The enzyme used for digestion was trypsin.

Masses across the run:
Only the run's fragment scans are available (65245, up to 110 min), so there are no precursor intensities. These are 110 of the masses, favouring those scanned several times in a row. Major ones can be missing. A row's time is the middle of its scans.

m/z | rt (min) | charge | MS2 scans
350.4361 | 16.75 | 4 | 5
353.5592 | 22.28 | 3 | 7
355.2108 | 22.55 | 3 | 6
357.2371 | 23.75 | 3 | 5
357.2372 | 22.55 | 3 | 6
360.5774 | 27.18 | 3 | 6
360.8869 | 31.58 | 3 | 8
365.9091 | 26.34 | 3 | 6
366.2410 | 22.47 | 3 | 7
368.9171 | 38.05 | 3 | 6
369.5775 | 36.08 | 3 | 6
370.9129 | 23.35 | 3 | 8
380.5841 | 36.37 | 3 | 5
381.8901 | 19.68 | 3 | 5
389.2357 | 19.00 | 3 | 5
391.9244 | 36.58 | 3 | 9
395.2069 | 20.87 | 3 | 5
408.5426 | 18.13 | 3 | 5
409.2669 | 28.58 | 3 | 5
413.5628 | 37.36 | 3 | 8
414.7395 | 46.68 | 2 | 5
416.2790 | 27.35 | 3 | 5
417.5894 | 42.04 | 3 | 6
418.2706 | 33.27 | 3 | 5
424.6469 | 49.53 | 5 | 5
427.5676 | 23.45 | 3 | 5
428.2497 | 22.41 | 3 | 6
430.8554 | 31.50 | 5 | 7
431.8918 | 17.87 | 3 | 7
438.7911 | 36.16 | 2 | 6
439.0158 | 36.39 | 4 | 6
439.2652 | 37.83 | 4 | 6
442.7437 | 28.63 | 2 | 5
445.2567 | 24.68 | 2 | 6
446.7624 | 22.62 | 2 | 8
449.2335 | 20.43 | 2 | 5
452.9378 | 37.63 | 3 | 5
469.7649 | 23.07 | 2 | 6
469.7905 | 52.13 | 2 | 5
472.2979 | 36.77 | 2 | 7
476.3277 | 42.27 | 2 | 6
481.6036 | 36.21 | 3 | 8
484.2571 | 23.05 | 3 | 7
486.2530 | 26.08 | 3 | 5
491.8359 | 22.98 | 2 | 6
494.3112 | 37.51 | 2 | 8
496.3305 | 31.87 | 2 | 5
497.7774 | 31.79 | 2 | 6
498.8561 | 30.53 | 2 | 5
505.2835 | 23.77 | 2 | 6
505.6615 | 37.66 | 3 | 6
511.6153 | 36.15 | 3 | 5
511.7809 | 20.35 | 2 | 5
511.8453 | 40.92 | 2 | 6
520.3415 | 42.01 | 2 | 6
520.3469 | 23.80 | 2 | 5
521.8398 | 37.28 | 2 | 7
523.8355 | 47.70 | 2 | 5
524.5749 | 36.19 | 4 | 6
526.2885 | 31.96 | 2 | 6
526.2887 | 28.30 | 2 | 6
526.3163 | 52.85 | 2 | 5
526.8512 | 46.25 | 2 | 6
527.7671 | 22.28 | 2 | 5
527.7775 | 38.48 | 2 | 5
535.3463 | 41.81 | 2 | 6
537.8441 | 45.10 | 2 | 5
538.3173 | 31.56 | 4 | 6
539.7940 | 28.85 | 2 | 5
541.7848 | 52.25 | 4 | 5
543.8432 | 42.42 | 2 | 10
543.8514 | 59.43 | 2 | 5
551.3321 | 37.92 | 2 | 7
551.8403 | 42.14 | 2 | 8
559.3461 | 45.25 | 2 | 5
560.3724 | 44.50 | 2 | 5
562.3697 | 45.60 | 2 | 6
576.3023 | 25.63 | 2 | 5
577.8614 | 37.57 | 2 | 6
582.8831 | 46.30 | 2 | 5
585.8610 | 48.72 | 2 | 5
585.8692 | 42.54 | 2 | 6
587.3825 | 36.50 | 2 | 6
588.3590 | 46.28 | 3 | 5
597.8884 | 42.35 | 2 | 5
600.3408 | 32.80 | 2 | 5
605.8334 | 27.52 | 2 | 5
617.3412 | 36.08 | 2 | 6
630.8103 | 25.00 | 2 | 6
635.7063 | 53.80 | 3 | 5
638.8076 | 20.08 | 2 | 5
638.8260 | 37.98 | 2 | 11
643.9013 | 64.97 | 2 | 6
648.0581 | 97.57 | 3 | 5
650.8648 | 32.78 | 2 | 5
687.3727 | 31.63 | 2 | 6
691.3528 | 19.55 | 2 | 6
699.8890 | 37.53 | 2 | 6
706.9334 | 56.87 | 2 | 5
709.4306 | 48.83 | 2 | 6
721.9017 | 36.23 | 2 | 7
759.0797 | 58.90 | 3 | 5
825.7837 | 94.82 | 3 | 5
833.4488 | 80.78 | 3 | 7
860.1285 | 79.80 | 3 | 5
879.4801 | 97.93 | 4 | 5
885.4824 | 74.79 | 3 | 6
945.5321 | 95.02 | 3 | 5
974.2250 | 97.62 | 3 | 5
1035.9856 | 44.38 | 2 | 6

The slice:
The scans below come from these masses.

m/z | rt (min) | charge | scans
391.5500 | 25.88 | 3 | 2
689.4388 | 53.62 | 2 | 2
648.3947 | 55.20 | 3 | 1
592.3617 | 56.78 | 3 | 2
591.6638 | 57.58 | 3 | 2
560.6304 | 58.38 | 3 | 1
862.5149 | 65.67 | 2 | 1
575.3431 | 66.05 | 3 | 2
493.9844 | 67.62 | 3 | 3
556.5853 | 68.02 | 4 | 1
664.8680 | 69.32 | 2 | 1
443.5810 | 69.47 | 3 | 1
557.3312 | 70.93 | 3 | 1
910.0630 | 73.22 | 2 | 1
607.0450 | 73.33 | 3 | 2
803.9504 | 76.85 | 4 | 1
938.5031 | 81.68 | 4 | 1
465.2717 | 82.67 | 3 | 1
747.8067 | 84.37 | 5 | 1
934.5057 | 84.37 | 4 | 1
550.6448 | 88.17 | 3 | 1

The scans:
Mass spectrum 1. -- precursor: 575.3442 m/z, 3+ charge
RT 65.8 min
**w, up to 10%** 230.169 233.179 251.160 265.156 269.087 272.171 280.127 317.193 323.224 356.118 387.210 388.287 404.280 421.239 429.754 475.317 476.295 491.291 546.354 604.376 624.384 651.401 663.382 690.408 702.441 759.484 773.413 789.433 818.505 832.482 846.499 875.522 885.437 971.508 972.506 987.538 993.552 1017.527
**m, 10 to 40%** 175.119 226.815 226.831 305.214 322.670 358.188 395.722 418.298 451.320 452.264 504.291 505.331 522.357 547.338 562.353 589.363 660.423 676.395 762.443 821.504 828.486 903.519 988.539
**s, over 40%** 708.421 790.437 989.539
Fragment matches: 305.21 cleaved tag, 418.30 b1, 451.32 y1, 505.33 b2, 522.36 y2, 562.35 b3, 651.40 y3, 676.40 b4, 690.41 y4-H2O, 708.42 y4, 762.44 a5, 773.41 b5-NH3, 790.44 b5, 821.50 y5, 875.52 a6, 903.52 b6
Proposed sequence: [+304.2071]-ISGNNILGEAK[+304.2071]
Certainty: almost certain, 99%

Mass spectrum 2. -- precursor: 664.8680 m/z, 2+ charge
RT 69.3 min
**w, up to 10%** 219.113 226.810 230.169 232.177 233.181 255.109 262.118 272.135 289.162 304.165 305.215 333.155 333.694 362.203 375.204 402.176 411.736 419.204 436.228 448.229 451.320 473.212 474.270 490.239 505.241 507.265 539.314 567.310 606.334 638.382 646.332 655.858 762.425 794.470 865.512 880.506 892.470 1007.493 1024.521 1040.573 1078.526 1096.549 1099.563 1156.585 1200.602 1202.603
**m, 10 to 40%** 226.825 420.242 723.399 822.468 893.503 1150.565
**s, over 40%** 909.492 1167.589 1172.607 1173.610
Fragment matches: 272.14 y2-NH3, 289.16 y2, 304.17 internal FVG, 305.22 cleaved tag, 333.16 internal AFN, 375.20 internal GVAF, 419.20 y3-NH3, 420.24 b1, 436.23 y3, 490.24 y4-NH3, 507.27 y4, 539.31 a2, 567.31 b2, 606.33 y5, 638.38 a3, 646.33 y6-NH3, 655.86 precursor-H2O++, 723.40 b4, 762.43 y7, 794.47 a5, 822.47 b5, 865.51 a6, 892.47 y8-NH3, 893.50 b6, 909.49 y8, 1040.57 b7
Proposed sequence: [+304.2071]-DFVGVAFNR
Certainty: almost certain, 99%

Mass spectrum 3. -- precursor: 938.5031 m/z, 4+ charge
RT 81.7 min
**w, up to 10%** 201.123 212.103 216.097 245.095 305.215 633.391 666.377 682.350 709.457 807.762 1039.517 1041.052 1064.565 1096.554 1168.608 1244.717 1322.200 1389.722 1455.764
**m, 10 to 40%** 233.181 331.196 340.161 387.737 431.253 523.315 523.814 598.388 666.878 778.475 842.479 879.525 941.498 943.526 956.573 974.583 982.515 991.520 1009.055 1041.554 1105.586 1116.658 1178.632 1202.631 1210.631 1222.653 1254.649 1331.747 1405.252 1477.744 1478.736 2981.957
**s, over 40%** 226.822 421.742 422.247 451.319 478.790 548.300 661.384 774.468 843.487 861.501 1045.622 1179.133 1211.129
Fragment matches: 201.12 internal LS, 212.10 internal PN, 216.10 internal QS, 245.10 internal PM[+15.9949], 305.22 cleaved tag, 340.16 internal PNQ, 421.74 y4++, 451.32 y1, 548.30 b2, 598.39 y2, 633.39 a3, 661.38 b3, 774.47 b4, 778.48 y4-CH4SO, 842.48 y4, 843.49 b5-H2O, 861.50 b5, 879.53 y5-CH4SO, 943.53 y5, 956.57 b6-H2O, 974.58 b6, 982.52 y15-H2O++, 991.52 y15++, 1009.06 y16-CH4SO++, 1041.05 y16++, 1041.55 y16++ M+1, 1045.62 b7, 1116.66 b8, 1178.63 y19-CH4SO++, 1179.13 y19-CH4SO++ M+1, 1210.63 y19++, 1211.13 y19++ M+1, 1244.72 b9, 1331.75 b10
Proposed sequence: [+304.2071]-NELLSLAAQSPNQVTGVRPNGLEDTPM[+15.9949]FK[+304.2071]
Certainty: almost certain, 99%

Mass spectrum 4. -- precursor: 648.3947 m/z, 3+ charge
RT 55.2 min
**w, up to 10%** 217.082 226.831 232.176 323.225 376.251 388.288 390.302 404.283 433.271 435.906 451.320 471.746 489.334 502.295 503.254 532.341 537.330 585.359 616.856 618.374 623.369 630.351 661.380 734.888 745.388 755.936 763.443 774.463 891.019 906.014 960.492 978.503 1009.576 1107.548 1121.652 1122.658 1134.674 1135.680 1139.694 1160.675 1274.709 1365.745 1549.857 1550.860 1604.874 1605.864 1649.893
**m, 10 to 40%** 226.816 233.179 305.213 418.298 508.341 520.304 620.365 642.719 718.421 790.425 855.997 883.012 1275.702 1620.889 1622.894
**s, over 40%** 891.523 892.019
Fragment matches: 305.21 cleaved tag, 390.30 a1, 418.30 b1, 451.32 y1, 508.34 y2, 532.34 b2, 585.36 y5++, 623.37 y3, 642.72 precursor-NH3+++, 661.38 b3, 718.42 b7++, 763.44 y8++, 774.46 b4
Proposed sequence: [+304.2071]-LNELNK[+304.2071]DGK[+304.2071]
Certainty: almost certain, 99%

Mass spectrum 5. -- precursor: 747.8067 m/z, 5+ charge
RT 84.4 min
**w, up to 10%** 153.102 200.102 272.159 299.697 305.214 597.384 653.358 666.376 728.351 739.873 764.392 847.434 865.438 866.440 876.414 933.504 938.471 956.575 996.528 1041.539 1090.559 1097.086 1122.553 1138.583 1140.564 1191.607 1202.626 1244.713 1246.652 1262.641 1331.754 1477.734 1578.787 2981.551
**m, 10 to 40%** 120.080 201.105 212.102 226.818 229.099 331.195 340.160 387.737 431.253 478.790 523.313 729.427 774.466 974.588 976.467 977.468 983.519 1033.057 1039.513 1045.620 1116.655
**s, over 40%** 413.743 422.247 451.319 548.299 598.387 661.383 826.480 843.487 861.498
Relative to scan 3, the neutral mass is about 15.99 Da lighter. The peaks in common include scan 3's b5, b6, b7, b8, b9, b10, y1 and y2. Shifted by that mass, divided by the ion's charge: that scan's y4 to 826.48, y4++ to 413.74, y15++ to 983.52, y16++ to 1033.06, y19++ to 1202.63.
Fragment matches: 120.08 F immonium, 200.10 internal AQ, 201.11 internal PM-CO, 212.10 internal PN, 229.10 internal PM, 272.16 internal SLA, 299.70 y2++, 305.21 cleaved tag, 340.16 internal PNQ, 413.74 y4++, 451.32 y1, 548.30 b2, 598.39 y2, 661.38 b3, 729.43 y3, 774.47 b4, 826.48 y4, 843.49 b5-H2O, 861.50 b5, 956.58 b6-H2O, 974.59 b6, 983.52 y15++, 1033.06 y16++, 1045.62 b7, 1097.09 y17++, 1116.66 b8, 1202.63 y19++, 1244.71 b9, 1331.75 b10
Proposed sequence: [+304.2071]-NELLSLAAQSPNQVTGVRPNGLEDTPMFK[+304.2071]
Certainty: almost certain, 99%

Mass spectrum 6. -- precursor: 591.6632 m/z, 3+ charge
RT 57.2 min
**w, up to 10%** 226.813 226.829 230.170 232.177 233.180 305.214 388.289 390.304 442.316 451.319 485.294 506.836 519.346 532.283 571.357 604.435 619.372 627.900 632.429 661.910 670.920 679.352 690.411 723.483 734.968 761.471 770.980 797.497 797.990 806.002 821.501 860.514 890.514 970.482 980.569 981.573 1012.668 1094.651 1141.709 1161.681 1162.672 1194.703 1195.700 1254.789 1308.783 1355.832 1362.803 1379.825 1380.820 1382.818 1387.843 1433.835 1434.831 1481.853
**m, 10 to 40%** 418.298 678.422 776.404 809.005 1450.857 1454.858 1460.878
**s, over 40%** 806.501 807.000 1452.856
Fragment matches: 305.21 cleaved tag, 532.28 y6, 619.37 b4, 679.35 y7, 690.41 b5, 776.40 y8, 860.51 b7, 970.48 y10
Proposed sequence: [+304.2071]-GGSLALGHPFAATGGR
Certainty: highly likely, 90%
Likely also present: [+304.2071]-ITLEEK[+304.2071]K[+304.2071]/3 at m/z 591.72, with 451.32 y1, 519.35 b2, 632.43 b3, 761.47 b4, 890.51 b5, 1012.67 y3, 1141.71 y4, 1254.79 y5, 1355.83 y6

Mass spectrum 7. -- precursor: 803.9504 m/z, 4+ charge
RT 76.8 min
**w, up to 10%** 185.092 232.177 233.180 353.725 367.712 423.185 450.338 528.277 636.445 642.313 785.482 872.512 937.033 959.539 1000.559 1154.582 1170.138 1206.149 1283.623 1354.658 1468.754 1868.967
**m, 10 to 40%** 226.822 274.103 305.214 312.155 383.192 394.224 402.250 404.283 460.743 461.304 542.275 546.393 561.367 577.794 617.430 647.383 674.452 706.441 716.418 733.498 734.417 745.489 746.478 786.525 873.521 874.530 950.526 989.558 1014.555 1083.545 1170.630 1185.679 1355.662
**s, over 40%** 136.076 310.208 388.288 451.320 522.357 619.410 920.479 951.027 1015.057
Fragment matches: 136.08 Y immonium, 185.09 internal PS, 274.10 internal SAD, 305.21 cleaved tag, 310.21 y3++, 312.16 internal PVD, 353.73 y4++, 383.19 internal PVDA, 402.25 y5++, 404.28 b1, 451.32 y1, 461.30 b2, 522.36 y2, 546.39 internal LK[+304.2071], 561.37 internal K[+304.2071]Q, 617.43 internal ALK[+304.2071], 619.41 y3, 647.38 b3, 674.45 internal LK[+304.2071]Q, 706.44 y4, 734.42 b4, 745.49 internal ALK[+304.2071]Q, 785.48 y5-H2O, 873.52 y11++, 874.53 y6, 920.48 b6, 950.53 b12++, 951.03 b12++ M+1, 989.56 y7, 1014.56 b13++, 1015.06 b13++ M+1, 1083.55 b7, 1154.58 b8, 1170.14 b16++, 1185.68 y9, 1283.62 b9, 1354.66 b10, 1355.66 b10 M+1
Proposed sequence: [+304.2071]-VGWSADYAEALK[+304.2071]QPVDAPSPAK[+304.2071]
Certainty: almost certain, 99%

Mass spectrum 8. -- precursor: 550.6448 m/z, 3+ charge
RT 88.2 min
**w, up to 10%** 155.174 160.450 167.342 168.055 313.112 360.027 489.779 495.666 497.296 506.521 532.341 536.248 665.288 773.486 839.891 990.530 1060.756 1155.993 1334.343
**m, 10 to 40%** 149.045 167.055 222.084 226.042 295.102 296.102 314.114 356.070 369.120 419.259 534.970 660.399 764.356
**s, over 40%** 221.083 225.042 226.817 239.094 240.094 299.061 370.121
Fragment matches: 419.26 b1, 532.34 b2, 536.25 y4, 660.40 b3, 665.29 y5, 764.36 y6, 773.49 b4, 990.53 y8
Proposed sequence: [+304.2071]-NIQLIVEEMTR
Certainty: highly likely, 90%

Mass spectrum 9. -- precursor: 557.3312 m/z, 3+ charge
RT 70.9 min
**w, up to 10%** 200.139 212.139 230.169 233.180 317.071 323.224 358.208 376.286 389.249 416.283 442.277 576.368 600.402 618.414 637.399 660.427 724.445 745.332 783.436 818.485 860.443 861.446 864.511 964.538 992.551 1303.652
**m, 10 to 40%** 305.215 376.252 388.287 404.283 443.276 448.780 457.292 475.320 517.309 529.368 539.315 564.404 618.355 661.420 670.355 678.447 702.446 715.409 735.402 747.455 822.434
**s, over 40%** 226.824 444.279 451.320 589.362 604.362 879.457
Fragment matches: 305.22 cleaved tag, 376.25 b1, 451.32 y1, 475.32 b2, 564.40 y2, 576.37 a3, 604.36 b3, 661.42 y3-NH3, 678.45 y3, 735.40 b4, 822.43 b5, 861.45 b6-H2O, 879.46 b6
Proposed sequence: [+304.2071]-AVEMSGLNLK[+304.2071]
Certainty: almost certain, 99%

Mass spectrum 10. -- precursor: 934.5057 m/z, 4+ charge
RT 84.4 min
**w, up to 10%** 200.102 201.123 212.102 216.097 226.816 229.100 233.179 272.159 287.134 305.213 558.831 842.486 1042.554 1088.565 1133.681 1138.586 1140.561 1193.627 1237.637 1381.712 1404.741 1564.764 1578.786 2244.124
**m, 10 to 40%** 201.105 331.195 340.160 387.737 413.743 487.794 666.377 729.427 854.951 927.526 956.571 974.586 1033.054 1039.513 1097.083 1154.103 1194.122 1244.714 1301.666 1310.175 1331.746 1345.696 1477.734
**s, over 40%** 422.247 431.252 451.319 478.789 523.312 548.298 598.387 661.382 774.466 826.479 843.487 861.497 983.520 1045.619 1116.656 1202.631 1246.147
Same neutral mass as scan 5, in a different charge state and at about the same time. The peaks in common include scan 5's y2, y3, y4, y4++, y15++, y16++, y17++ and y19++.
Fragment matches: 200.10 internal AQ, 201.11 internal PM-CO, 201.12 internal LS, 212.10 internal PN, 216.10 internal QS, 229.10 internal PM, 272.16 internal SLA, 287.13 internal AQS, 305.21 cleaved tag, 340.16 internal PNQ, 413.74 y4++, 451.32 y1, 548.30 b2, 598.39 y2, 661.38 b3, 729.43 y3, 774.47 b4, 826.48 y4, 843.49 b5-H2O, 854.95 y12++, 861.50 b5, 927.53 y5, 956.57 b6-H2O, 974.59 b6, 983.52 y15++, 1033.05 y16++, 1042.55 y6, 1045.62 b7, 1088.57 y17-NH3++, 1097.08 y17++, 1116.66 b8, 1154.10 y18++, 1193.63 y19-H2O++, 1194.12 y19-NH3++, 1202.63 y19++, 1237.64 y20-NH3++, 1244.71 b9, 1246.15 y20++, 1301.67 y21-NH3++, 1310.18 y21++, 1331.75 b10, 1345.70 y22++, 1404.74 b24++
Proposed sequence: [+304.2071]-NELLSLAAQSPNQVTGVRPNGLEDTPMFK[+304.2071]
Certainty: almost certain, 99%

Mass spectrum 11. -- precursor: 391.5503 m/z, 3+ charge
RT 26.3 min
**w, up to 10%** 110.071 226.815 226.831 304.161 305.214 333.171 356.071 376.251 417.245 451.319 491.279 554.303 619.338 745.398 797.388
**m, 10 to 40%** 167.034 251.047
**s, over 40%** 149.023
Fragment matches: 110.07 H immonium, 304.16 y2, 305.21 cleaved tag, 333.17 y5-NH3++, 376.25 b1, 417.25 y3, 491.28 b2, 554.30 y4, 619.34 b3, 797.39 y6
Proposed sequence: [+304.2071]-AN[+0.9840]QHLER
Certainty: highly likely, 85%

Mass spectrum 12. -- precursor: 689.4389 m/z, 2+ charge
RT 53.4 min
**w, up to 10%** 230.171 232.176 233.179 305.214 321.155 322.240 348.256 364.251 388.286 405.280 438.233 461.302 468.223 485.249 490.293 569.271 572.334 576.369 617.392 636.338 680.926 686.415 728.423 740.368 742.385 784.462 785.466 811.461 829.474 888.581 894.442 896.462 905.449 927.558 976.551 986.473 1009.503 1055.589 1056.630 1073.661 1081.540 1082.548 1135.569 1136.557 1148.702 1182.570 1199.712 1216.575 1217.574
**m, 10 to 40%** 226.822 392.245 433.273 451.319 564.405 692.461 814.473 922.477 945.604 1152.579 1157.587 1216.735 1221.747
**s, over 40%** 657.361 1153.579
Fragment matches: 305.21 cleaved tag, 405.28 a1, 433.27 b1, 451.32 y1, 490.29 b2, 564.41 y2, 680.93 precursor-NH3++, 686.42 b4, 692.46 y3, 814.47 b5, 888.58 y5, 927.56 b6, 945.60 y6
Proposed sequence: [+304.2071]-QGPVQLK[+304.2071]
Certainty: almost certain, 99%

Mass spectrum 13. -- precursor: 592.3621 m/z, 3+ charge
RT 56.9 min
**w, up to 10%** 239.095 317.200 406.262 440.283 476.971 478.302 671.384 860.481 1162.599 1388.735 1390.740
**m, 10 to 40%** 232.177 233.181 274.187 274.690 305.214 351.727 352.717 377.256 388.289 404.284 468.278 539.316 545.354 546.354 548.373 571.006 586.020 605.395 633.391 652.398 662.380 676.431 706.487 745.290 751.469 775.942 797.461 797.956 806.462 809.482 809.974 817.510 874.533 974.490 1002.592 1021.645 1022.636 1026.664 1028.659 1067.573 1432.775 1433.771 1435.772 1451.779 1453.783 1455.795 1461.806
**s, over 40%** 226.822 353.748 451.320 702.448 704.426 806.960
Fragment matches: 274.69 y2++, 305.21 cleaved tag, 351.73 y4++, 406.26 b1, 451.32 y1, 548.37 y2, 605.40 y3, 633.39 b3, 676.43 a4, 702.45 y4, 704.43 b4, 817.51 b5, 874.53 b6, 1002.59 b7
Proposed sequence: [+304.2071]-TINAIGQAPGPK[+304.2071]
Certainty: almost certain, 99%

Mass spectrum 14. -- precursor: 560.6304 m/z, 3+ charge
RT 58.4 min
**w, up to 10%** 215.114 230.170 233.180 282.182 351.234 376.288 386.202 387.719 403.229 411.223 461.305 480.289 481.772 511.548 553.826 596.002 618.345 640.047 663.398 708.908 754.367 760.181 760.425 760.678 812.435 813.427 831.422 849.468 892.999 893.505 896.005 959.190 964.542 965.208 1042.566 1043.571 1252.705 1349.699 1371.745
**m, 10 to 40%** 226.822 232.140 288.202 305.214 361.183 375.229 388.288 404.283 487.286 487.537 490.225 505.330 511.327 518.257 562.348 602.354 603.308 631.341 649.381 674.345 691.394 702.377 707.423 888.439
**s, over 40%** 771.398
Fragment matches: 288.20 y2, 305.21 cleaved tag, 376.29 a1, 386.20 y3-NH3, 403.23 y3, 404.28 b1, 505.33 b2, 518.26 y4, 562.35 b3, 631.34 y5, 663.40 a4, 691.39 b4, 702.38 y6, 831.42 y7, 849.47 b6, 888.44 y8
Proposed sequence: [+304.2071]-VTGETGEAIDDLR
Certainty: almost certain, 99%

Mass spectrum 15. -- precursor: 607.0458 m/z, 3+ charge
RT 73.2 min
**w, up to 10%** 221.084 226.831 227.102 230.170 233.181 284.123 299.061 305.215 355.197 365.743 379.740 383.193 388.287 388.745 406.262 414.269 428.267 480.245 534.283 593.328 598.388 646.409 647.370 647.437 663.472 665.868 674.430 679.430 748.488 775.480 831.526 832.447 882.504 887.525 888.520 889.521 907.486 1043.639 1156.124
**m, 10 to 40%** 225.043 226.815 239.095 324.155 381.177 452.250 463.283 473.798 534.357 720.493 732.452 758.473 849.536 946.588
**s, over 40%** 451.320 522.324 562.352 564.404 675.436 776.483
Fragment matches: 227.10 internal PE, 284.12 internal PEG, 305.22 cleaved tag, 324.16 internal PPE, 381.18 internal PPEG, 383.19 internal PEGV, 406.26 b1, 451.32 y1, 463.28 b2, 473.80 y6++, 480.25 internal PPEGV, 522.32 y7++, 534.36 a3, 562.35 b3, 564.40 y2, 593.33 internal PPEGVL, 647.44 a4, 663.47 y3, 675.44 b4, 720.49 y4, 748.49 a5, 758.47 b5-H2O, 776.48 b5, 831.53 y5-H2O, 849.54 y5, 946.59 y6, 1043.64 y7
Proposed sequence: [+304.2071]-TGVLTPPEGVLK[+304.2071]
Certainty: almost certain, 99%

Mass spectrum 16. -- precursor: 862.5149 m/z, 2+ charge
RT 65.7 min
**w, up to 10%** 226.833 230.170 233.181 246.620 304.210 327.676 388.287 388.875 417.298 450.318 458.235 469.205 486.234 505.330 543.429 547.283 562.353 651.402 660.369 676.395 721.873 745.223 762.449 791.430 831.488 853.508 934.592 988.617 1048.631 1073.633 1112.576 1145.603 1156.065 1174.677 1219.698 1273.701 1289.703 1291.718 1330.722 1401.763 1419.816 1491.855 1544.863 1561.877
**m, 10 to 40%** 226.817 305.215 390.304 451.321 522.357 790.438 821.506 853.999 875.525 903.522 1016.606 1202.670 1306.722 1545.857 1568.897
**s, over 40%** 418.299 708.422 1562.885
Same neutral mass as scan 1, in a different charge state and at about the same time. Shared peaks include scan 1's b4, b5, b6, y1, y2, y3, y4 and y5.
Fragment matches: 305.22 cleaved tag, 390.30 a1, 418.30 b1, 451.32 y1, 505.33 b2, 522.36 y2, 562.35 b3, 651.40 y3, 676.40 b4, 708.42 y4, 790.44 b5, 821.51 y5, 853.51 precursor-H2O++, 854.00 precursor-NH3++, 875.53 a6, 903.52 b6, 934.59 y6, 988.62 a7, 1016.61 b7, 1048.63 y7, 1073.63 b8, 1174.68 a9, 1202.67 b9, 1219.70 y9, 1273.70 b10, 1289.70 y10-NH3, 1306.72 y10
Proposed sequence: [+304.2071]-ISGNNILGEAK[+304.2071]
Certainty: almost certain, 99%

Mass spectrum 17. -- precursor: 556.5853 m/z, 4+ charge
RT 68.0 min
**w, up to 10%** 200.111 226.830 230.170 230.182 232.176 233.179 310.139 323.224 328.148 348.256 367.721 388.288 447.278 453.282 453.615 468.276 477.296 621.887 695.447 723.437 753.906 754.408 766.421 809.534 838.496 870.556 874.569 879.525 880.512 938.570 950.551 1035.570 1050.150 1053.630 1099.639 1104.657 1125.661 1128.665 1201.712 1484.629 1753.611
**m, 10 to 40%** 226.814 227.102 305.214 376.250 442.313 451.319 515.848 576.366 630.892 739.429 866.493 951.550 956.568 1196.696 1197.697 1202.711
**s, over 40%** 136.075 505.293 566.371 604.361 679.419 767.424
Fragment matches: 136.08 Y immonium, 227.10 internal PE, 305.21 cleaved tag, 310.14 internal PET-H2O, 328.15 internal PET, 348.26 a1, 376.25 b1, 442.31 y2++, 451.32 y1, 453.28 y6+++, 453.62 y6+++ M+1, 477.30 a2, 505.29 b2, 515.85 y3++, 566.37 y4++, 576.37 a3, 604.36 b3, 621.89 y5-H2O++, 630.89 y5++, 679.42 y6++, 739.43 a4, 767.42 b4, 838.50 a5, 866.49 b5
Proposed sequence: [+304.2071]-AEVYVPETFK[+304.2071]K[+304.2071]
Certainty: almost certain, 99%

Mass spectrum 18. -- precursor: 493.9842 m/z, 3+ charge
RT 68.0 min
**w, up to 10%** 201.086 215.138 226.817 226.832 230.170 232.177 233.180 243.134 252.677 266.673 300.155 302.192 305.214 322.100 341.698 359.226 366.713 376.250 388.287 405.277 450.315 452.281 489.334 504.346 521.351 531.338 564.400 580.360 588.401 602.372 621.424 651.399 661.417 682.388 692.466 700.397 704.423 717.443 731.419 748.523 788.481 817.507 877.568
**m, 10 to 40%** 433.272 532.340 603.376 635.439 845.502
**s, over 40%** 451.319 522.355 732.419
Fragment matches: 201.09 internal AE, 215.14 internal EL-CO, 243.13 internal EL, 300.16 internal VAE, 305.21 cleaved tag, 405.28 a1, 433.27 b1, 451.32 y1, 504.35 a2, 522.36 y2, 532.34 b2, 603.38 b3, 635.44 y3, 704.42 a4, 732.42 b4, 748.52 y4, 817.51 a5, 845.50 b5, 877.57 y5
Proposed sequence: [+304.2071]-QVAELIAK[+304.2071]
Certainty: almost certain, 99%
Likely also present: [+304.2071]-AIVEAAGLK[+304.2071]/3 at m/z 493.98, with 489.33 b2, 564.40 y2, 588.40 b3, 621.42 y3, 717.44 b4, 788.48 b5

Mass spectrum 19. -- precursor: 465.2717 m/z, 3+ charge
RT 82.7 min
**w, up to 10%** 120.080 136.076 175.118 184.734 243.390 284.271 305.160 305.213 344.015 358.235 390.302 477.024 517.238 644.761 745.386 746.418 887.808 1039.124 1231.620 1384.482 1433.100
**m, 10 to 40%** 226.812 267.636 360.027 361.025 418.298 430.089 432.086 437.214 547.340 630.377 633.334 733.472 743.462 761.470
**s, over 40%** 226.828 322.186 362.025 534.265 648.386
Fragment matches: 120.08 F immonium, 175.12 y1, 267.64 y4++, 305.16 y2-NH3, 305.21 cleaved tag, 322.19 y2, 390.30 a1, 418.30 b1, 437.21 y3, 517.24 y4-NH3, 534.27 y4, 547.34 b2, 630.38 b3-H2O, 633.33 y5, 648.39 b3, 733.47 a4, 743.46 b4-H2O, 746.42 y6, 761.47 b4
Proposed sequence: [+304.2071]-IETLVPDFR
Certainty: almost certain, 99%

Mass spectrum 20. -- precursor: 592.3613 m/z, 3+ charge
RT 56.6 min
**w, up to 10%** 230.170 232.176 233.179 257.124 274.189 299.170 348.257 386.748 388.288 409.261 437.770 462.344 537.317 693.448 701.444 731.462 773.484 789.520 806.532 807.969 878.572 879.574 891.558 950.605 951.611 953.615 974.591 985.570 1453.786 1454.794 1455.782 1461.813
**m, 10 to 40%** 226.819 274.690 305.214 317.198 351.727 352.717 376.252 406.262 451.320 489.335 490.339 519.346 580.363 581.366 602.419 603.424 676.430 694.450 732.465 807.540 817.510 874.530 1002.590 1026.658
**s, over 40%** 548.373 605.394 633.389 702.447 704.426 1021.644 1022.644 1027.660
Same precursor as scan 13 and at about the same time. Recurring here: scan 13's b6, b7, y1, y2, y2++, y3, y4 and y4++.
Fragment matches: 257.12 internal GQA, 274.69 y2++, 299.17 internal INA, 305.21 cleaved tag, 351.73 y4++, 406.26 b1, 451.32 y1, 519.35 b2, 548.37 y2, 605.39 y3, 633.39 b3, 676.43 a4, 702.45 y4, 704.43 b4, 773.48 y5, 789.52 a5, 817.51 b5, 874.53 b6, 974.59 a7, 985.57 b7-NH3, 1002.59 b7
Proposed sequence: [+304.2071]-TINAIGQAPGPK[+304.2071]
Certainty: almost certain, 99%

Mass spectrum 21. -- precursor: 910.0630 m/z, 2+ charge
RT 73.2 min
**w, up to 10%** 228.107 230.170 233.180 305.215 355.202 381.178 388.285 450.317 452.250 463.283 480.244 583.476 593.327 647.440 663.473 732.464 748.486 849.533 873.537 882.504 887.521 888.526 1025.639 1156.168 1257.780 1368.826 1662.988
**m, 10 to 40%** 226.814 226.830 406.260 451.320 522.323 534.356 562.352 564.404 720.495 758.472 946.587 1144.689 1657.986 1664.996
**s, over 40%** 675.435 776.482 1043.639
The same neutral mass as scan 15, at another charge and at about the same time. Shared peaks include that scan's y1, y2, y3, y4, y5, y6, y7 and y7++.
Fragment matches: 305.22 cleaved tag, 381.18 internal PPEG, 406.26 b1, 451.32 y1, 463.28 b2, 480.24 internal PPEGV, 522.32 y7++, 534.36 a3, 562.35 b3, 564.40 y2, 593.33 internal PPEGVL, 647.44 a4, 663.47 y3, 675.44 b4, 720.50 y4, 748.49 a5, 758.47 b5-H2O, 776.48 b5, 849.53 y5, 873.54 b6, 946.59 y6, 1025.64 y7-H2O, 1043.64 y7, 1144.69 y8, 1257.78 y9
Proposed sequence: [+304.2071]-TGVLTPPEGVLK[+304.2071]
Certainty: almost certain, 99%

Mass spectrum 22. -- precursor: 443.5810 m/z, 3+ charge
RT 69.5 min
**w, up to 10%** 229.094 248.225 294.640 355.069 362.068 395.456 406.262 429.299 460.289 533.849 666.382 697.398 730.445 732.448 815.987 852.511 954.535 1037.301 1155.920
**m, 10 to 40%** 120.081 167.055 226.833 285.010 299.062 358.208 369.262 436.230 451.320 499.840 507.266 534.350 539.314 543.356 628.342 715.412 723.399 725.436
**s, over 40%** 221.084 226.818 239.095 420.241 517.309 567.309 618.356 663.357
Same neutral mass as scan 2, in a different charge state and at about the same time. The peaks in common include scan 2's b1, b2, b4, y3 and y4.
Fragment matches: 120.08 F immonium, 420.24 b1, 436.23 y3, 507.27 y4, 539.31 a2, 567.31 b2, 663.36 y6, 666.38 b3, 723.40 b4
Proposed sequence: [+304.2071]-DFVGVAFNR
Certainty: almost certain, 99%

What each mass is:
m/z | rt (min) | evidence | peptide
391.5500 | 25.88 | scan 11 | [+304.2071]-AN[+0.9840]QHLER
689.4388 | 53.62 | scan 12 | [+304.2071]-QGPVQLK[+304.2071]
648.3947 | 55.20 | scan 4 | [+304.2071]-LNELNK[+304.2071]DGK[+304.2071]
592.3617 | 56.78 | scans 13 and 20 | [+304.2071]-TINAIGQAPGPK[+304.2071]
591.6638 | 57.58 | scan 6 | [+304.2071]-GGSLALGHPFAATGGR
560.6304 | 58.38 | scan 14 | [+304.2071]-VTGETGEAIDDLR
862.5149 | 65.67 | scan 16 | [+304.2071]-ISGNNILGEAK[+304.2071]
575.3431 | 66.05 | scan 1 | [+304.2071]-ISGNNILGEAK[+304.2071]
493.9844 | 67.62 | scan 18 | [+304.2071]-QVAELIAK[+304.2071]
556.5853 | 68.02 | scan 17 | [+304.2071]-AEVYVPETFK[+304.2071]K[+304.2071]
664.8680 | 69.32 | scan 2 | [+304.2071]-DFVGVAFNR
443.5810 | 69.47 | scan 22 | [+304.2071]-DFVGVAFNR
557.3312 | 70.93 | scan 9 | [+304.2071]-AVEMSGLNLK[+304.2071]
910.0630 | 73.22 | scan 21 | [+304.2071]-TGVLTPPEGVLK[+304.2071]
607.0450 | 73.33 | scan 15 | [+304.2071]-TGVLTPPEGVLK[+304.2071]
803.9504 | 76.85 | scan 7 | [+304.2071]-VGWSADYAEALK[+304.2071]QPVDAPSPAK[+304.2071]
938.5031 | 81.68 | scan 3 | [+304.2071]-NELLSLAAQSPNQVTGVRPNGLEDTPM[+15.9949]FK[+304.2071]
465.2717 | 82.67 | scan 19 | [+304.2071]-IETLVPDFR
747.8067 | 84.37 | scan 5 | [+304.2071]-NELLSLAAQSPNQVTGVRPNGLEDTPMFK[+304.2071]
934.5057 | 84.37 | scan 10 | [+304.2071]-NELLSLAAQSPNQVTGVRPNGLEDTPMFK[+304.2071]
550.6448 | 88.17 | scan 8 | [+304.2071]-NIQLIVEEMTR